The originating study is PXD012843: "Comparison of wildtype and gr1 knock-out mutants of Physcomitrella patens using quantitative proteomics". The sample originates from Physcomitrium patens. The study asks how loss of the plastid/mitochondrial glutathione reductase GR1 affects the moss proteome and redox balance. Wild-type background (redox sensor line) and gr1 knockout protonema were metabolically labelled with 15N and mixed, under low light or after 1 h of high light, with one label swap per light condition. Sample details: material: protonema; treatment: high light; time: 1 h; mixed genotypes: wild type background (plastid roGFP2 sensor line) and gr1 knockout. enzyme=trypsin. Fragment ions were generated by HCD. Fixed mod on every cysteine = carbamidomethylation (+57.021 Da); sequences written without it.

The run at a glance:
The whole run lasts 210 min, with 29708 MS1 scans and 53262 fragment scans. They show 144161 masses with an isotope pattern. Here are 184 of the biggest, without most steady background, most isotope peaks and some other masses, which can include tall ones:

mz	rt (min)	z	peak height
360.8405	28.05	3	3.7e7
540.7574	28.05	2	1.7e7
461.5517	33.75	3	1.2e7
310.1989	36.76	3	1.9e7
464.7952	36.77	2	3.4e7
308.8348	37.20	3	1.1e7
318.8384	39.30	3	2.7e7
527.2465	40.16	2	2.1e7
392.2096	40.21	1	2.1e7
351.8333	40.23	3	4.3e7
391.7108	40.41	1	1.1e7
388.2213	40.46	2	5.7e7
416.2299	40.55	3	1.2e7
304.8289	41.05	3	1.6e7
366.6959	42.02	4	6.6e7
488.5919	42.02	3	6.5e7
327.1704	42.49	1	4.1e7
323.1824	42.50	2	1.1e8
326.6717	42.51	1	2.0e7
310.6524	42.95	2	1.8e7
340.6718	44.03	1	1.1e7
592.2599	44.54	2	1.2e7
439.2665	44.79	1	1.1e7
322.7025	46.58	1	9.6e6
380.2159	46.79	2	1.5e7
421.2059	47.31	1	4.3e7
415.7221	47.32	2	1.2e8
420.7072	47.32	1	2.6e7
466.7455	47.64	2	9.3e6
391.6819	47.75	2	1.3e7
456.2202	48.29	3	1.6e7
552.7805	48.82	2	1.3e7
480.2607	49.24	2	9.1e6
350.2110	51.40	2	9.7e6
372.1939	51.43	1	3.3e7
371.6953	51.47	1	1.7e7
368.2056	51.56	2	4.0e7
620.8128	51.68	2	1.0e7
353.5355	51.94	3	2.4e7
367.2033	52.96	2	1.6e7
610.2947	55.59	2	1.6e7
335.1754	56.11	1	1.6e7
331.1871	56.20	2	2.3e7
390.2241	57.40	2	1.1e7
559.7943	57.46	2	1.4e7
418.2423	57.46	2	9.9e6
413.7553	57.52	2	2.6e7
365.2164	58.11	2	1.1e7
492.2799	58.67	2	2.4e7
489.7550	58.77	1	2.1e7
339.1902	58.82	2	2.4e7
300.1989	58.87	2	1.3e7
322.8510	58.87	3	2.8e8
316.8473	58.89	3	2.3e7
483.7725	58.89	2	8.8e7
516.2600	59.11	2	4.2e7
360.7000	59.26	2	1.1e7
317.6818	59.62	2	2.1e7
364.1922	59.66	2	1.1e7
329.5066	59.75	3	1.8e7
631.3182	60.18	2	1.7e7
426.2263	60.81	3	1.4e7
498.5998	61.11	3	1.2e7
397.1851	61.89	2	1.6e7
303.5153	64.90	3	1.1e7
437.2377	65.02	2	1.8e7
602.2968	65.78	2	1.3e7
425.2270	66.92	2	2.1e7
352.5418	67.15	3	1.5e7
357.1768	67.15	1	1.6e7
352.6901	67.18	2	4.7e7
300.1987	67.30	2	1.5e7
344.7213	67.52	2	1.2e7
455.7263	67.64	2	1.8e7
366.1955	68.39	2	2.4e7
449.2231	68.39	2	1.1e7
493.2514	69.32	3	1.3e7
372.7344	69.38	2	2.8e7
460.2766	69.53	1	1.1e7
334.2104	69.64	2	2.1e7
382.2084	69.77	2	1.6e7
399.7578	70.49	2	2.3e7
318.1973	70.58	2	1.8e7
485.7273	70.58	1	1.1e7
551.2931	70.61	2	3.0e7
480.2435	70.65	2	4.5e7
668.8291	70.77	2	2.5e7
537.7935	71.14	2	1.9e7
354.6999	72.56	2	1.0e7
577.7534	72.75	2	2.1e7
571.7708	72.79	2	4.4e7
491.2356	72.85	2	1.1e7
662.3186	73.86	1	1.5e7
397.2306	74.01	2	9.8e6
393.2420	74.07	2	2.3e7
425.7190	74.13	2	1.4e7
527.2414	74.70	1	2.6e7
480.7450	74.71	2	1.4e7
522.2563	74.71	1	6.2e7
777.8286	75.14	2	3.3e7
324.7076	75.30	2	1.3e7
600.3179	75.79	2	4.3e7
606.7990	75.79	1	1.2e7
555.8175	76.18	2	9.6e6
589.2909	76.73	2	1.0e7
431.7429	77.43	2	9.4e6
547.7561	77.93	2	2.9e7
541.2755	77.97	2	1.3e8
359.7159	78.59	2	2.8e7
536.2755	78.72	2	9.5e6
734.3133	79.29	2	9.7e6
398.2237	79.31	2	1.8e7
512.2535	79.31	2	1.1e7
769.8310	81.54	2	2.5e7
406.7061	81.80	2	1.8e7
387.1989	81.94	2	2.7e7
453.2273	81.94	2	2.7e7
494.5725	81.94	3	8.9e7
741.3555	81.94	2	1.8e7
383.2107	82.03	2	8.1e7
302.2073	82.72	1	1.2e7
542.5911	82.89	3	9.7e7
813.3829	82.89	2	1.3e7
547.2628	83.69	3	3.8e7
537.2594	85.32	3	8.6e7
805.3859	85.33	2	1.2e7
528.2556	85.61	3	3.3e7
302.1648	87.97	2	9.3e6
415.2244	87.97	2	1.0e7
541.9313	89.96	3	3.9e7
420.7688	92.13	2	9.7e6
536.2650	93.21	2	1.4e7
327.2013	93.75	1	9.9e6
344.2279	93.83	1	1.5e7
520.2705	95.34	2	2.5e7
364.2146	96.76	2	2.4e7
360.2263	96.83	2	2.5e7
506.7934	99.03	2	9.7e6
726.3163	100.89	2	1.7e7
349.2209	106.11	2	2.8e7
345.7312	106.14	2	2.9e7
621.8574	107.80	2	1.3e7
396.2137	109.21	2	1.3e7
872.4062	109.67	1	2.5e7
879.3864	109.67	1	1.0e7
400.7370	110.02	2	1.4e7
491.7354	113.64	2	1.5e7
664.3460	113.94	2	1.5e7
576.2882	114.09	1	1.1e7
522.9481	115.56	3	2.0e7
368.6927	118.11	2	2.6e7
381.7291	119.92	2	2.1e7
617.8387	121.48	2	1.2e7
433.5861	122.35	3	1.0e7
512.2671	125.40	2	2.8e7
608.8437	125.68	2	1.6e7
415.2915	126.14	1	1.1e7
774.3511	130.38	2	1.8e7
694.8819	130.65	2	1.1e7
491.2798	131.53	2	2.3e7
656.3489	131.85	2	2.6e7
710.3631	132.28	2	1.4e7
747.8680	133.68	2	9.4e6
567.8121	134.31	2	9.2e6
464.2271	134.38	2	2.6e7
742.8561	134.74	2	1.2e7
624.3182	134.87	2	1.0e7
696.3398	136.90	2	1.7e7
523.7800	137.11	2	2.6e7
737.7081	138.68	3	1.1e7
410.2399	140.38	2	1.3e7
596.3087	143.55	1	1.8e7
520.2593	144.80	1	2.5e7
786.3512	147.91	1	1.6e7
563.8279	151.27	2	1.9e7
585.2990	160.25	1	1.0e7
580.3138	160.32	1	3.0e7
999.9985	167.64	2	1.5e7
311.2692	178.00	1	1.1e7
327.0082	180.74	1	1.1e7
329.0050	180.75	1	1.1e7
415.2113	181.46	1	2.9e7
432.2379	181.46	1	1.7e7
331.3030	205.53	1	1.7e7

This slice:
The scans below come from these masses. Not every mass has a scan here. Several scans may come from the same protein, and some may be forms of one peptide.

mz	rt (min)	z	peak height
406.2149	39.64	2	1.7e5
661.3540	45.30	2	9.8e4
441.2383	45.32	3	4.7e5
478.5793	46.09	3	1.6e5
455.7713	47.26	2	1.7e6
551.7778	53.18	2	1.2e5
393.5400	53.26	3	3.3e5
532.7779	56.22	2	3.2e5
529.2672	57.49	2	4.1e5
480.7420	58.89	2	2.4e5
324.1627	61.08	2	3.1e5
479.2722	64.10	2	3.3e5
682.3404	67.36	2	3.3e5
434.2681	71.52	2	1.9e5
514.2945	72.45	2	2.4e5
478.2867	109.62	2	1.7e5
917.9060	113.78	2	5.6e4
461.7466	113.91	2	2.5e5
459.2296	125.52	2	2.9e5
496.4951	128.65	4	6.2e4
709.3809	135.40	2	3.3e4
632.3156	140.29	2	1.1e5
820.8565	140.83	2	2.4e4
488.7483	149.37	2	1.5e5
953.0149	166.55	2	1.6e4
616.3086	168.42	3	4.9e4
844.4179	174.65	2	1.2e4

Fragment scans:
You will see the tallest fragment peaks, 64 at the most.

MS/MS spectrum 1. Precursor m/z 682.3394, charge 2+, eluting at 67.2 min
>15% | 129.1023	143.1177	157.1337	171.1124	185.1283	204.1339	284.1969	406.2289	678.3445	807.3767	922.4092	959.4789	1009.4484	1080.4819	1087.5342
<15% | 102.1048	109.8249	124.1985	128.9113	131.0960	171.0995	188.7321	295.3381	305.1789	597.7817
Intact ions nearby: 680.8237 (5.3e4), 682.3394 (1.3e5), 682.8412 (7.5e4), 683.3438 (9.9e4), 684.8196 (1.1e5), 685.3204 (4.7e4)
Explained peaks:
204.13 → y_2 +GK
305.18 → y_3 +T
406.23 → y_4 +T
678.34 → y_7 +SNA
807.38 → y_8 +E
922.41 → y_9 +D
1009.45 → y_10 +S
1080.48 → y_11 +A
171.11 → b_2 +GI
284.20 → b_3 +L
129.10 → y_1-H2O
143.12 → a_2
157.13 → int. LA-CO
185.13 → int. LA
Ranking:
  GILASDESNATTGK [99%]
From: Fructose-bisphosphate aldolase (LOC112277134, A0A2K1IEB9)

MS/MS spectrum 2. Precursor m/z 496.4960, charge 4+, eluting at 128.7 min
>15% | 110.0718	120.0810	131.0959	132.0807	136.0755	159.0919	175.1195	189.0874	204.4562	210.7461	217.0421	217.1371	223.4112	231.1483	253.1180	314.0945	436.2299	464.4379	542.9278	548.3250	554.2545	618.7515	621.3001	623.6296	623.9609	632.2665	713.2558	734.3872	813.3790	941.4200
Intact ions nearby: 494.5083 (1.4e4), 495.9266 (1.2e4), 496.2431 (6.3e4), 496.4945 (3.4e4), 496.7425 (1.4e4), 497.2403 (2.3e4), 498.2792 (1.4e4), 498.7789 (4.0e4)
Explained peaks:
175.12 → y_1 +R
621.30 → y_5
734.39 → y_6 +L
436.23 → y_7 2+ +H
813.38 → y_14 2+
623.63 → y_16 3+ +GW
110.07 → imm(H)
159.09 → imm(W)
623.96 → y_16 3+ 13C
Ranking:
  LGWEARPDEGHLDSMLR via the M+1 peak [90%]
From: Aminopeptidase (LOC112296078, A9TQY2)

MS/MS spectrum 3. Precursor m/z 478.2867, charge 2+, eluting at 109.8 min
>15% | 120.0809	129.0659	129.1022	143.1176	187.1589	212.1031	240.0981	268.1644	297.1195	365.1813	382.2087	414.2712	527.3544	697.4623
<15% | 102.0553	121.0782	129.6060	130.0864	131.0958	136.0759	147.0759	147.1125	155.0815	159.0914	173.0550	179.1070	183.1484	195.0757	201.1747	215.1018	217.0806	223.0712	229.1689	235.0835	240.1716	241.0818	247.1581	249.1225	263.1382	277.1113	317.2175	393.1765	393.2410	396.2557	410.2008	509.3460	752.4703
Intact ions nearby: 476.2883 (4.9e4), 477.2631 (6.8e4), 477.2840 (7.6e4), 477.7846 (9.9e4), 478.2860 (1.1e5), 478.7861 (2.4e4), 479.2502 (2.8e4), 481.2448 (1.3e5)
Explained peaks:
147.11 → y_1 +K
317.22 → y_3 +GI
414.27 → y_4 +P
527.35 → y_5 +L
697.46 → y_7 +GI
129.10 → y_1-H2O
130.09 → y_1-NH3
240.10 → b_2-H2O
241.08 → b_2-NH3
297.12 → b_3-H2O
410.20 → b_4-H2O
102.06 → a_1
155.08 → int. PG
268.16 → int. LPG
Ranking:
  EQGILPGIK via the M+1 peak [99%]
From: Fructose-bisphosphate aldolase (LOC112277134, A0A2K1IEB9)

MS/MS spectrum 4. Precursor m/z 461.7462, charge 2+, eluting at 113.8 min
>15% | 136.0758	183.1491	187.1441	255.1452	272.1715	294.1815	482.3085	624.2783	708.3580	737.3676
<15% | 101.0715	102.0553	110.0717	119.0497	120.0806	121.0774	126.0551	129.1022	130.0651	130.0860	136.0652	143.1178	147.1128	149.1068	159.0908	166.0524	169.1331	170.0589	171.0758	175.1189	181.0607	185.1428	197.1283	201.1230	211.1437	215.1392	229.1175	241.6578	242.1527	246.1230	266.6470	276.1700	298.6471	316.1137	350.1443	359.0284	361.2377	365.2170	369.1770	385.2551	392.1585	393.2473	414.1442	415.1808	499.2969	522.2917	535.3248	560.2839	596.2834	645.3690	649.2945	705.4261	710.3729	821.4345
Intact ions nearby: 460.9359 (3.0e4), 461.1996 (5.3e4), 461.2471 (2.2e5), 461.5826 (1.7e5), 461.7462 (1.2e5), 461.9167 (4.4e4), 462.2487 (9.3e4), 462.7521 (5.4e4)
Explained peaks:
147.11 → y_1 +K
294.18 → y_2 +F
393.25 → y_3 +V
522.29 → y_4 +E
708.36 → y_6 +AD
821.43 → y_7 +L
215.14 → b_2 +TL
129.10 → y_1-H2O
130.09 → y_1-NH3
276.17 → y_2-H2O
197.13 → b_2-H2O
187.14 → a_2
316.11 → int. ADE
415.18 → int. ADEV
102.06 → imm(E)
120.08 → imm(F)
Ranking:
  TLADEVFK [99%]
From: Citrate synthase (LOC112275853, A0A2K1IIL3)

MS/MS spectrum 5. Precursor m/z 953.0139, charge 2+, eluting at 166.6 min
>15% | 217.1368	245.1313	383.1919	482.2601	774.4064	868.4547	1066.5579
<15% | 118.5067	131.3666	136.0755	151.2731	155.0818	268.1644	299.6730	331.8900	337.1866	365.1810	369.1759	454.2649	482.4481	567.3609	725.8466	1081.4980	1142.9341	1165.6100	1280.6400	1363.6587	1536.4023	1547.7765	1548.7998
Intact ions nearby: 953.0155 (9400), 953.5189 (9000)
Explained peaks:
868.45 → y_8
1066.56 → y_10 +PT
1165.61 → y_11 +V
1280.64 → y_12 +D
1547.78 → y_15 +PGL
774.41 → y_15 2+
245.13 → b_2 +MI
217.14 → a_2
155.08 → int. PG
268.16 → int. LPG
383.19 → int. PGLD
482.26 → int. PGLDV
Ranking:
  MILPGLDVPTPAPEEVAR [90%]
From: Fructose-bisphosphate aldolase (LOC112277134, A0A2K1IEB9)

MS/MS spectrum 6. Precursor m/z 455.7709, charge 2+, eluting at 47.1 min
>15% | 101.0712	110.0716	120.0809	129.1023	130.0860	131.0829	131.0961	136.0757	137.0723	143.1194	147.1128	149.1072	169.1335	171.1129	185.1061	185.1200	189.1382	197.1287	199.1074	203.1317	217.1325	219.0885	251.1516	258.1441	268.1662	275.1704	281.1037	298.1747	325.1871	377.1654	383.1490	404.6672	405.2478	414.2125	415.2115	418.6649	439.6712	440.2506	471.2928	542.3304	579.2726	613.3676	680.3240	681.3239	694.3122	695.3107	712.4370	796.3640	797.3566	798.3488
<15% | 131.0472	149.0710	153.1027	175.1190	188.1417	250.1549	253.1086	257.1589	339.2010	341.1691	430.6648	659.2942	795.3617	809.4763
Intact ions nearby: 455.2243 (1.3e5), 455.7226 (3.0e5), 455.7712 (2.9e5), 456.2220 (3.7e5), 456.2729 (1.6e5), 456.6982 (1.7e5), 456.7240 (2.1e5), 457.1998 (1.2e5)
Explained peaks:
147.11 → y_1 +K
275.17 → y_2 +Q
471.29 → y_4 +PV
542.33 → y_5 +A
613.37 → y_6 +A
712.44 → y_7 +V
405.25 → y_8 2+ +P
199.11 → b_2 +TP
298.17 → b_3 +V
440.25 → b_5 +AA
129.10 → y_1-H2O
130.09 → y_1-NH3
257.16 → y_2-H2O
258.14 → y_2-NH3
171.11 → a_2
268.17 → int. PVA
325.19 → int. PVQ
339.20 → int. PVAA
101.07 → imm(Q)
Ranking:
  TPVAAPVQK [99%]
From: 60S ribosomal protein L7a (LOC112290213, A9RZI8)

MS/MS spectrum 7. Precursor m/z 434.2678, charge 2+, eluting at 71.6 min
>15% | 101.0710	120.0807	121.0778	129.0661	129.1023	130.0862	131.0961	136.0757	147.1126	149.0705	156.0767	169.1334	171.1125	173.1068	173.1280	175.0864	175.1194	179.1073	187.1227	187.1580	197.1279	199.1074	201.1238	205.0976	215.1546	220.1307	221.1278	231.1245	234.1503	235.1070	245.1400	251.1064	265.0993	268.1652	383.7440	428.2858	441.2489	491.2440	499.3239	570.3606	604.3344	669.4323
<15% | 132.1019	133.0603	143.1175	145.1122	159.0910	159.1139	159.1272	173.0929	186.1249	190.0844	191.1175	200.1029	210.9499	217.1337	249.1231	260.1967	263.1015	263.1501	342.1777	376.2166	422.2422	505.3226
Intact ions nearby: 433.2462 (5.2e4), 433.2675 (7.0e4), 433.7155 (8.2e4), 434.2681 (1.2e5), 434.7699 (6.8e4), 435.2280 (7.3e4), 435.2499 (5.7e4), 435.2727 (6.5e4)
Explained peaks:
147.11 → y_1 +K
260.20 → y_2 +L
428.29 → y_4 +PA
499.32 → y_5 +A
570.36 → y_6 +A
669.43 → y_7 +V
383.74 → y_8 2+ +P
199.11 → b_2 +TP
129.10 → y_1-H2O
130.09 → y_1-NH3
422.24 → b_5-H2O
171.11 → a_2
268.17 → int. PVA
Ranking:
  TPVAAPALK [99%]
From: a variant or close relative of 60S ribosomal protein L7a (LOC112290213, A9RZI8)

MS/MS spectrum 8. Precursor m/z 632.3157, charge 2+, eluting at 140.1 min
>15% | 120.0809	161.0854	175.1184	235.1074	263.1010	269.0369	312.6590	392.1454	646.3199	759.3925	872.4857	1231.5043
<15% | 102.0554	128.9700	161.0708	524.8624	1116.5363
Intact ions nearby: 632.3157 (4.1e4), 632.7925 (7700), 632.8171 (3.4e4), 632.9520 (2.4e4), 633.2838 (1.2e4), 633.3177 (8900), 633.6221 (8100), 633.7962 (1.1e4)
Explained peaks:
175.12 → y_1 +R
646.32 → y_5
759.39 → y_6 +I
872.49 → y_7 +I
1116.54 → y_9 +DE
263.10 → b_2 +FD
392.15 → b_3 +E
235.11 → a_2
102.06 → imm(E)
120.08 → imm(F)
Ranking:
  FDEIINELDR [99%]
From: Eukaryotic translation initiation factor 3 subunit L (PHYPA_031216, A9TY01)

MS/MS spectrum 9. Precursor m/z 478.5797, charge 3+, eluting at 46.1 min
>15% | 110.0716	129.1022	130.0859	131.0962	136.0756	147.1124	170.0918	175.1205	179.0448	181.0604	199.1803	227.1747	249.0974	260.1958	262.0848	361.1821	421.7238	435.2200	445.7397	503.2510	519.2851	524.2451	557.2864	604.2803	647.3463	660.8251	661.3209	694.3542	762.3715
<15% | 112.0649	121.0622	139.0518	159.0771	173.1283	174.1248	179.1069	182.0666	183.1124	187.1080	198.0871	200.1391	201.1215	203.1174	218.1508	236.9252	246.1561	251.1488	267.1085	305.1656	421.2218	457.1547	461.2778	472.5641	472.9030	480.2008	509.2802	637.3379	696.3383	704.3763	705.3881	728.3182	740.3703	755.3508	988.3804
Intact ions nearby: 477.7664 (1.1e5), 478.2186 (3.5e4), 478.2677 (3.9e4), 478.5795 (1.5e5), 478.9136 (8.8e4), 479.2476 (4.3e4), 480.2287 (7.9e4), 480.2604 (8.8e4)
Explained peaks:
175.12 → y_1 +R
246.16 → y_2 +A
519.29 → y_5 +SSV
647.35 → y_6 +Q
762.37 → y_7 +D
445.74 → y_8 2+ +K
503.25 → y_9 2+ +D
604.28 → y_11 2+ +SD
660.83 → y_12 2+ +I
227.17 → b_2 +LI
199.18 → a_2
472.90 → prec-NH3 3+
661.32 → y_12 2+ 13C
Ranking:
  LISDDKDQSSVAR [99%]
From: MHD1 domain-containing protein (LOC112284881, A0A2K1KCV6)

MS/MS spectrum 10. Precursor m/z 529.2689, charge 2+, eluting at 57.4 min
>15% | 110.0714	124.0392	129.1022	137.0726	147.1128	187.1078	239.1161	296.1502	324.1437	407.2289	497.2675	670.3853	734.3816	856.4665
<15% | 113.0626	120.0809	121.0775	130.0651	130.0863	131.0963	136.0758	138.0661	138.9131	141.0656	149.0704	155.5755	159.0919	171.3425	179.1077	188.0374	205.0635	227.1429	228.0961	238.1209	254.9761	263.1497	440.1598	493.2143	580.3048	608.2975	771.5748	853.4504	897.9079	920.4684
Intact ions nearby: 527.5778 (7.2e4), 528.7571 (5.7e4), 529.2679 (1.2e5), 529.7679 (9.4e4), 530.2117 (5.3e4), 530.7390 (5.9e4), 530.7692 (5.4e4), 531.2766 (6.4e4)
Explained peaks:
147.11 → y_1 +K
734.38 → y_8
920.47 → y_9 +W
324.14 → b_2 +HW
608.30 → b_6
129.10 → y_1-H2O
130.09 → y_1-NH3
670.39 → y_8-CH4SO
856.47 → y_9-CH4SO
296.15 → a_2
497.27 → prec-CH4SO 2+
110.07 → imm(H)
159.09 → imm(W)
Ranking:
  HWGGGIM[+15.9949]GVK [90%]
From: 60S ribosomal protein L7a (LOC112290213, A9RZI8)

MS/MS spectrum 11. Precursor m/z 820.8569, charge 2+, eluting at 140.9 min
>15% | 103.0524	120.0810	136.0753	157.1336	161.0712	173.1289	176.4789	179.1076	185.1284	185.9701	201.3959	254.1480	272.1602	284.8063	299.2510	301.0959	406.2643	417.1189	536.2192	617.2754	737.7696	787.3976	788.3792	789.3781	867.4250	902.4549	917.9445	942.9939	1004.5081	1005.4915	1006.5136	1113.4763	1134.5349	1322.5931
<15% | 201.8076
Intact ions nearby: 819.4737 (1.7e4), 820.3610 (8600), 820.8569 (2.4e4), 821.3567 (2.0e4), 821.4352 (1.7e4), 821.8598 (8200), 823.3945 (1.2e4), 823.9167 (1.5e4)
Explained peaks: none made
Ranking: not identified

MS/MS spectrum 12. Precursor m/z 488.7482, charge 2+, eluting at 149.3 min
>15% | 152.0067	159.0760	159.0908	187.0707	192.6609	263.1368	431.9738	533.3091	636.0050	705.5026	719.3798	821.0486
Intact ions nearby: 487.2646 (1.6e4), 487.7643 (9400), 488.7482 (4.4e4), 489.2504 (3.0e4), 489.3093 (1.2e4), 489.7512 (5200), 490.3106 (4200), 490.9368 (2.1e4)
Explained peaks:
533.31 → y_4
719.38 → y_5 +W
187.07 → b_2 +DA
159.08 → a_2
159.09 → imm(W)
Ranking:
  DAAWSWLK [90%]
From: Aminopeptidase (LOC112296078, A9TQY2)

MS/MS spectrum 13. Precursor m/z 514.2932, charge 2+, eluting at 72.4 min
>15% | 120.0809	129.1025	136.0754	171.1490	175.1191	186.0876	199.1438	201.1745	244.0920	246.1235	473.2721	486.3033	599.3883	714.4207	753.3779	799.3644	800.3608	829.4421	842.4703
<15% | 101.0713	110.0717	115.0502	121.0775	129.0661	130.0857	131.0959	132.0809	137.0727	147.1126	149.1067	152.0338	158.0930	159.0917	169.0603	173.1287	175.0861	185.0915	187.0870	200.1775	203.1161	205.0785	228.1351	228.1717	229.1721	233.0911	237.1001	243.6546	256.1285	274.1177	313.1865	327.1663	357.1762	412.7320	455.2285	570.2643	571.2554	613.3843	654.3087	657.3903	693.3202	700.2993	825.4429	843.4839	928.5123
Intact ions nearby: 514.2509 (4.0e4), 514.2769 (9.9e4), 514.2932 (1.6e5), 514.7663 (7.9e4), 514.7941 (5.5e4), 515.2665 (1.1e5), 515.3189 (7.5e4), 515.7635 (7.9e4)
Explained peaks:
147.11 → y_1 +K
473.27 → y_5
657.39 → y_7 +AI
829.44 → y_9 +GD
928.51 → y_10 +V
199.14 → b_2 +VV
129.10 → y_1-H2O
130.09 → y_1-NH3
228.14 → y_5-H2O 2+
171.15 → a_2
228.17 → a_3
244.09 → int. GDA
256.13 → int. PSA
327.17 → int. PSAA
357.18 → int. GDAI
Ranking:
  VVGDAIPSAAK [99%]
From: Aminopeptidase (LOC112296078, A9TQY2)

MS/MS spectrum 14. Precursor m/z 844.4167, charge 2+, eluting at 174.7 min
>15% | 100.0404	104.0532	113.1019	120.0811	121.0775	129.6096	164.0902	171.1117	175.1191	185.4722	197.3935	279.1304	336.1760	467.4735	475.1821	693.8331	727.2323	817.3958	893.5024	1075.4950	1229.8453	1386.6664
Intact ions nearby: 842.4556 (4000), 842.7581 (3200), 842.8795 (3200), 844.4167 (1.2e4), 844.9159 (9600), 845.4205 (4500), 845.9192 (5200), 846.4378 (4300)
Explained peaks:
175.12 → y_1 +R
817.40 → y_7
1075.50 → y_9 +EE
1386.67 → y_12 +PTL
693.83 → y_12 2+
171.11 → b_2 +GL
104.05 → imm(M)
Ranking:
  GLMPTLEEALEEAER [85%]
From: Uncharacterized protein (LOC112281229, A0A2K1KMF4)

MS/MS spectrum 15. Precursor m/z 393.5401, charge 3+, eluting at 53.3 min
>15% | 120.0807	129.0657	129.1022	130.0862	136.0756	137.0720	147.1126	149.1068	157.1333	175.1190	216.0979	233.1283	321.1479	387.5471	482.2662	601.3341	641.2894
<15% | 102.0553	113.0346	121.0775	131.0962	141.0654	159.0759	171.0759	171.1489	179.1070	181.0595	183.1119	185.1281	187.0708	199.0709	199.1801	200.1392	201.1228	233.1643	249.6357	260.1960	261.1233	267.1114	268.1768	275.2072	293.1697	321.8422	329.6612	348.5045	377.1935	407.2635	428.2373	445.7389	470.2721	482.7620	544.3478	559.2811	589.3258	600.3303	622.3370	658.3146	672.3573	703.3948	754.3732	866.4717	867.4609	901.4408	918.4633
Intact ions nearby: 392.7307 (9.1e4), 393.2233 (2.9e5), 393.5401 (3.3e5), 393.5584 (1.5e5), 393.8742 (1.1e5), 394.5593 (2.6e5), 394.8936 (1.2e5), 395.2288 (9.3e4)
Explained peaks:
147.11 → y_1 +K
275.21 → y_2 +K
703.39 → y_6
866.47 → y_7 +Y
482.27 → y_8 2+ +P
321.84 → y_8 3+
216.10 → b_2 +TN
129.10 → y_1-H2O
130.09 → y_1-NH3
199.07 → b_2-NH3
102.06 → imm(E)
136.08 → imm(Y)
Ranking:
  TNPYADELKK [99%]
From: Fructose-bisphosphate aldolase (LOC112277134, A0A2K1IEB9)

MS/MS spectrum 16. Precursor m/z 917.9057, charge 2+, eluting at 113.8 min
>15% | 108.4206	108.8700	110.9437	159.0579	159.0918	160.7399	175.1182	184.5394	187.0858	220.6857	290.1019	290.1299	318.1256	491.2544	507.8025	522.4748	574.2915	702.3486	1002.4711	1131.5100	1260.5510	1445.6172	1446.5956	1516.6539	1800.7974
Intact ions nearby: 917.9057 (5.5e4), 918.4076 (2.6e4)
Explained peaks:
175.12 → y_1 +R
574.29 → y_5
702.35 → y_6 +Q
1002.47 → y_8 +NW
1131.51 → y_9 +E
1260.55 → y_10 +E
1516.65 → y_13 +AGQ
318.13 → b_2 +MW
290.13 → a_2
159.09 → imm(W)
Ranking:
  MWAGQEENWQAAQER via the M+1 peak [99%]
From: Fructose-bisphosphate aldolase (LOC112277134, A0A2K1IEB9)

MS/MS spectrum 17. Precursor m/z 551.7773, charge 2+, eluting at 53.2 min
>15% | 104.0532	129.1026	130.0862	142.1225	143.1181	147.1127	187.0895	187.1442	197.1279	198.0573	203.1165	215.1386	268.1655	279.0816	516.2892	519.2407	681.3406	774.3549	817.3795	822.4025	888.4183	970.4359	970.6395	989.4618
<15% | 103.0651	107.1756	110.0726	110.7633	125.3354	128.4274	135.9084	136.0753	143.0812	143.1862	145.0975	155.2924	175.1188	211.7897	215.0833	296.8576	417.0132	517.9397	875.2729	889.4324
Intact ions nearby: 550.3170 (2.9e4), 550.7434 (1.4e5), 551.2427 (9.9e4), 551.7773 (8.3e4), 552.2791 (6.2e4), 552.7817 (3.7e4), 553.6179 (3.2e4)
Explained peaks:
175.12 → y_1 +R
516.29 → y_5
817.38 → y_8 +GED
888.42 → y_9 +A
989.46 → y_10 +T
215.14 → b_2 +IT
197.13 → b_2-H2O
268.17 → b_3-H2O
187.14 → a_2
Ranking:
  ITAGEDGNGLR [99%]
From: Citrate synthase (LOC112275853, A0A2K1IIL3)

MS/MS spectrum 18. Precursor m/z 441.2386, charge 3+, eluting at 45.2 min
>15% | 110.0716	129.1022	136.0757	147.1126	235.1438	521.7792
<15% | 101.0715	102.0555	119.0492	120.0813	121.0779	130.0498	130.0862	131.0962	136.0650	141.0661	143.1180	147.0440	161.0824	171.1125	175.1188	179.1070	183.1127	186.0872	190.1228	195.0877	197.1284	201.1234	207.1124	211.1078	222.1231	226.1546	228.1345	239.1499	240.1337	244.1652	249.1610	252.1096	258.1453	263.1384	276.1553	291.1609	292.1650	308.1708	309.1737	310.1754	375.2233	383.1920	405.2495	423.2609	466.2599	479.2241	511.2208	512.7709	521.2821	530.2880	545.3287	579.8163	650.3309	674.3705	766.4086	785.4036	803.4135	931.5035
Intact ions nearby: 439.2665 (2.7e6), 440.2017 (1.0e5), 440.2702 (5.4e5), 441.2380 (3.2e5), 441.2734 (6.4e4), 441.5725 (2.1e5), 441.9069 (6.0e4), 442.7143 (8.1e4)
Explained peaks:
147.11 → y_1 +K
276.16 → y_2 +E
375.22 → y_3 +V
545.33 → y_5 +GI
674.37 → y_6 +E
803.41 → y_7 +E
931.50 → y_8 +K
466.26 → y_8 2+
530.29 → y_9 2+ +Q
579.82 → y_10 2+ +V
263.14 → b_2 +YV
129.10 → y_1-H2O
130.09 → y_1-NH3
258.15 → y_2-H2O
785.40 → y_7-H2O
521.28 → y_9-H2O 2+
521.78 → y_9-NH3 2+
235.14 → a_2
143.12 → int. GI-CO
171.11 → int. GI
228.13 → int. VQ
101.07 → imm(Q)
102.06 → imm(E)
136.08 → imm(Y)
Ranking:
  YVQKEEGIVEK [99%]
From: Aminopeptidase (LOC112296078, A9TQY2)

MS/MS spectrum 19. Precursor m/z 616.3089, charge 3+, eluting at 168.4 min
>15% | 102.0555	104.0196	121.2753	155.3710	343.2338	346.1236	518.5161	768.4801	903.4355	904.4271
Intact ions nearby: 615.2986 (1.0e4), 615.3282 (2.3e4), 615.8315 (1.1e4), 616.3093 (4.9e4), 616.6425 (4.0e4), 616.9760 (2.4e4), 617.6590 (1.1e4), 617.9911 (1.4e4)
Explained peaks:
343.23 → y_3 +PVK
903.44 → y_9
346.12 → b_3 +TED
102.06 → imm(E)
Ranking:
  TEDLWSVLSEESGAPVK [60%]
From: Aminopeptidase (LOC112296078, A9TQY2), if the peptide is right

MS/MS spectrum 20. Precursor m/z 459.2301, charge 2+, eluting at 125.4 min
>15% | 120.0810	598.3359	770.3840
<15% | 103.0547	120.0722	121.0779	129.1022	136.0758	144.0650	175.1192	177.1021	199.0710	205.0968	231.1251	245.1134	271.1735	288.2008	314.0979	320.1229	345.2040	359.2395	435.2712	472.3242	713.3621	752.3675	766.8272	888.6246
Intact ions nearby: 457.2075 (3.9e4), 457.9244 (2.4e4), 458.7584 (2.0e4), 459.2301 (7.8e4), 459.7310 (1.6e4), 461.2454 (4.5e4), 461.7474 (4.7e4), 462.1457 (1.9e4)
Explained peaks:
175.12 → y_1 +R
288.20 → y_2 +I
435.27 → y_3 +F
598.34 → y_4 +Y
713.36 → y_5 +D
770.38 → y_6 +G
205.10 → b_2 +FG
320.12 → b_3 +D
271.17 → y_2-NH3
752.37 → y_6-H2O
177.10 → a_2
120.08 → imm(F)
136.08 → imm(Y)
Ranking:
  FGDYFIR [99%]
From: Eukaryotic translation initiation factor 3 subunit L (PHYPA_031216, A9TY01)

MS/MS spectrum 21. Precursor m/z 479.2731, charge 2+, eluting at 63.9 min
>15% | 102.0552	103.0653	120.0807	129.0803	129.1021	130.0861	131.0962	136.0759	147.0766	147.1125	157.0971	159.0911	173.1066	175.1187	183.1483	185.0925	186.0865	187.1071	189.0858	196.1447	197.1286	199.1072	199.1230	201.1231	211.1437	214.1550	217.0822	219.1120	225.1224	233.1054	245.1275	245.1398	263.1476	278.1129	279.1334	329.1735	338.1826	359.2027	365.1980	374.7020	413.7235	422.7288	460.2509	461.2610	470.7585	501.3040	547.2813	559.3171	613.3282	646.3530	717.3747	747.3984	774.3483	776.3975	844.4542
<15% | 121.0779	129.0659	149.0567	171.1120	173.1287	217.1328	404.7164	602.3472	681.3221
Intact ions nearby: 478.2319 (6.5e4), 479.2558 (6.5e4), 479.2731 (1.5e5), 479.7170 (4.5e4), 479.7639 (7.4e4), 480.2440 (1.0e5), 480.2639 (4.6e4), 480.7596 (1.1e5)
Explained peaks:
175.12 → y_1 +R
359.20 → y_3 +PS
460.25 → y_4 +T
559.32 → y_5 +V
646.35 → y_6 +S
747.40 → y_7 +T
844.45 → y_8 +P
422.73 → y_8 2+
211.14 → b_2 +LP
365.20 → y_7-H2O 2+
413.72 → y_8-H2O 2+
183.15 → a_2
470.76 → prec-NH3 2+
Ranking:
  LPTSVTPSR [99%]
From: Aminopeptidase (LOC112296078, A9TQY2)

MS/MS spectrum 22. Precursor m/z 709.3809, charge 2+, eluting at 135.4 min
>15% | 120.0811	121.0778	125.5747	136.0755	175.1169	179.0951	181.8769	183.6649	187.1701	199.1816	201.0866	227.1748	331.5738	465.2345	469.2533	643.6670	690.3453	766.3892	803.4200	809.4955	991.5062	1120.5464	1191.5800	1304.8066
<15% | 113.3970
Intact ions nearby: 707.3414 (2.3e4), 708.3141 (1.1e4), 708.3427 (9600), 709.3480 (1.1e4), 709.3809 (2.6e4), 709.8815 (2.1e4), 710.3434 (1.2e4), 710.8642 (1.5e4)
Explained peaks:
175.12 → y_1 +R
690.35 → y_6
803.42 → y_7 +L
991.51 → y_9 +ST
1120.55 → y_10 +E
1191.58 → y_11 +A
227.17 → b_2 +LL
199.18 → a_2
201.09 → int. AE
Ranking:
  LLAESTLSELGER [99%]
From: Uncharacterized protein (LOC112291809, A0A2K1JGR2)

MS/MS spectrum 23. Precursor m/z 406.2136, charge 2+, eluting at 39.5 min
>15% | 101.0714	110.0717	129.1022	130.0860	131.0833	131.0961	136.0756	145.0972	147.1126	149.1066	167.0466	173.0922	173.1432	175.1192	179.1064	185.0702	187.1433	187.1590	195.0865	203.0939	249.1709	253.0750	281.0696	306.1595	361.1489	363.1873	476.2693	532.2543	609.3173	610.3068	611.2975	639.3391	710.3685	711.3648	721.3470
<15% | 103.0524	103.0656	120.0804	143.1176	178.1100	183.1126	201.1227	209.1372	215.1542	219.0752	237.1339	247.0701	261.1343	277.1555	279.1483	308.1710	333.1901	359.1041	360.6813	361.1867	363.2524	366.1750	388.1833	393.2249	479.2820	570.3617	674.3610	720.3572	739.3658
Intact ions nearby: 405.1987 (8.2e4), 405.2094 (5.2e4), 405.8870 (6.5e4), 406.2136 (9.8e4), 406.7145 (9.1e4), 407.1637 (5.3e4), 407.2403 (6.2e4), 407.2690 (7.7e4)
Explained peaks:
147.11 → y_1 +K
363.19 → y_3 +SE
476.27 → y_4 +I
639.34 → y_5 +Y
710.37 → y_6 +A
173.09 → b_2 +TA
129.10 → y_1-H2O
130.09 → y_1-NH3
145.10 → a_2
136.08 → imm(Y)
Ranking:
  TAYISEK [99%]
From: Fructose-bisphosphate aldolase (LOC112277134, A0A2K1IEB9)

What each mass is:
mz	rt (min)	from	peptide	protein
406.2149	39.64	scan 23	TAYISEK	Fructose-bisphosphate aldolase (A0A2K1IEB9)
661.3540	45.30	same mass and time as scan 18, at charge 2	YVQKEEGIVEK	Aminopeptidase (A9TQY2)
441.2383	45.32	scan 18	YVQKEEGIVEK	Aminopeptidase (A9TQY2)
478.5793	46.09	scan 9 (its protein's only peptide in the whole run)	LISDDKDQSSVAR	MHD1 domain-containing protein (A0A2K1KCV6) (rests on one peptide)
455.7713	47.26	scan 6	TPVAAPVQK	60S ribosomal protein L7a (A9RZI8)
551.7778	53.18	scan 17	ITAGEDGNGLR	Citrate synthase (A0A2K1IIL3)
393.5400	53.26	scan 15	TNPYADELKK	Fructose-bisphosphate aldolase (A0A2K1IEB9)
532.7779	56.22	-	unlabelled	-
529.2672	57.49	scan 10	HWGGGIM[+15.9949]GVK	60S ribosomal protein L7a (A9RZI8)
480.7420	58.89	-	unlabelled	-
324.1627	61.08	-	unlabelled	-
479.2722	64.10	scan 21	LPTSVTPSR	Aminopeptidase (A9TQY2)
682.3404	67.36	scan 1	GILASDESNATTGK	Fructose-bisphosphate aldolase (A0A2K1IEB9)
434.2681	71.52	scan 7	TPVAAPALK	a variant or close relative of 60S ribosomal protein L7a (A9RZI8)
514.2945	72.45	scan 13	VVGDAIPSAAK	Aminopeptidase (A9TQY2)
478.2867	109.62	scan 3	EQGILPGIK via the M+1 peak	Fructose-bisphosphate aldolase (A0A2K1IEB9)
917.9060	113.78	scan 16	MWAGQEENWQAAQER via the M+1 peak	Fructose-bisphosphate aldolase (A0A2K1IEB9)
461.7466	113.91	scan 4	TLADEVFK	Citrate synthase (A0A2K1IIL3)
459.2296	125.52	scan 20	FGDYFIR	Eukaryotic translation initiation factor 3 subunit L (A9TY01)
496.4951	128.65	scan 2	LGWEARPDEGHLDSMLR via the M+1 peak	Aminopeptidase (A9TQY2)
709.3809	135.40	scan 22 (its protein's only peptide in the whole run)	LLAESTLSELGER	Uncharacterized protein (A0A2K1JGR2) (rests on one peptide)
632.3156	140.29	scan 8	FDEIINELDR	Eukaryotic translation initiation factor 3 subunit L (A9TY01)
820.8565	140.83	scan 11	unlabelled	-
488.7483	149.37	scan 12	DAAWSWLK	Aminopeptidase (A9TQY2)
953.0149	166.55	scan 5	MILPGLDVPTPAPEEVAR	Fructose-bisphosphate aldolase (A0A2K1IEB9)
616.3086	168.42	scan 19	TEDLWSVLSEESGAPVK (uncertain)	Aminopeptidase (A9TQY2), if the peptide is right
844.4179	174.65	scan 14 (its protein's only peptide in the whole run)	GLMPTLEEALEEAER	Uncharacterized protein (A0A2K1KMF4) (rests on one peptide)

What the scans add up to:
- Scans 1, 3, 5, 15, 16 and 23: 6 peptides of Fructose-bisphosphate aldolase (LOC112277134, A0A2K1IEB9). These scans cover residues 55-64, 75-88, 145-153, 249-255, 280-297 and 358-372 of its 411 residues.
- Scans 2, 12, 13, 18 and 21: 5 peptides of Aminopeptidase (LOC112296078, A9TQY2). These scans cover residues 42-50, 663-673, 690-706, 827-834 and 902-912 of its 918 residues. Scan 19 may belong here too.
- Scans 4 and 17: 2 peptides of Citrate synthase (LOC112275853, A0A2K1IIL3). These scans cover residues 121-131 and 416-423 of its 548 residues.
- Scans 6, 7 and 10: 3 peptides of 60S ribosomal protein L7a (LOC112290213, A9RZI8) or of its close relatives.
- Scans 8 and 20: 2 peptides of Eukaryotic translation initiation factor 3 subunit L (PHYPA_031216, A9TY01). These scans cover residues 507-513 and 518-527 of its 531 residues.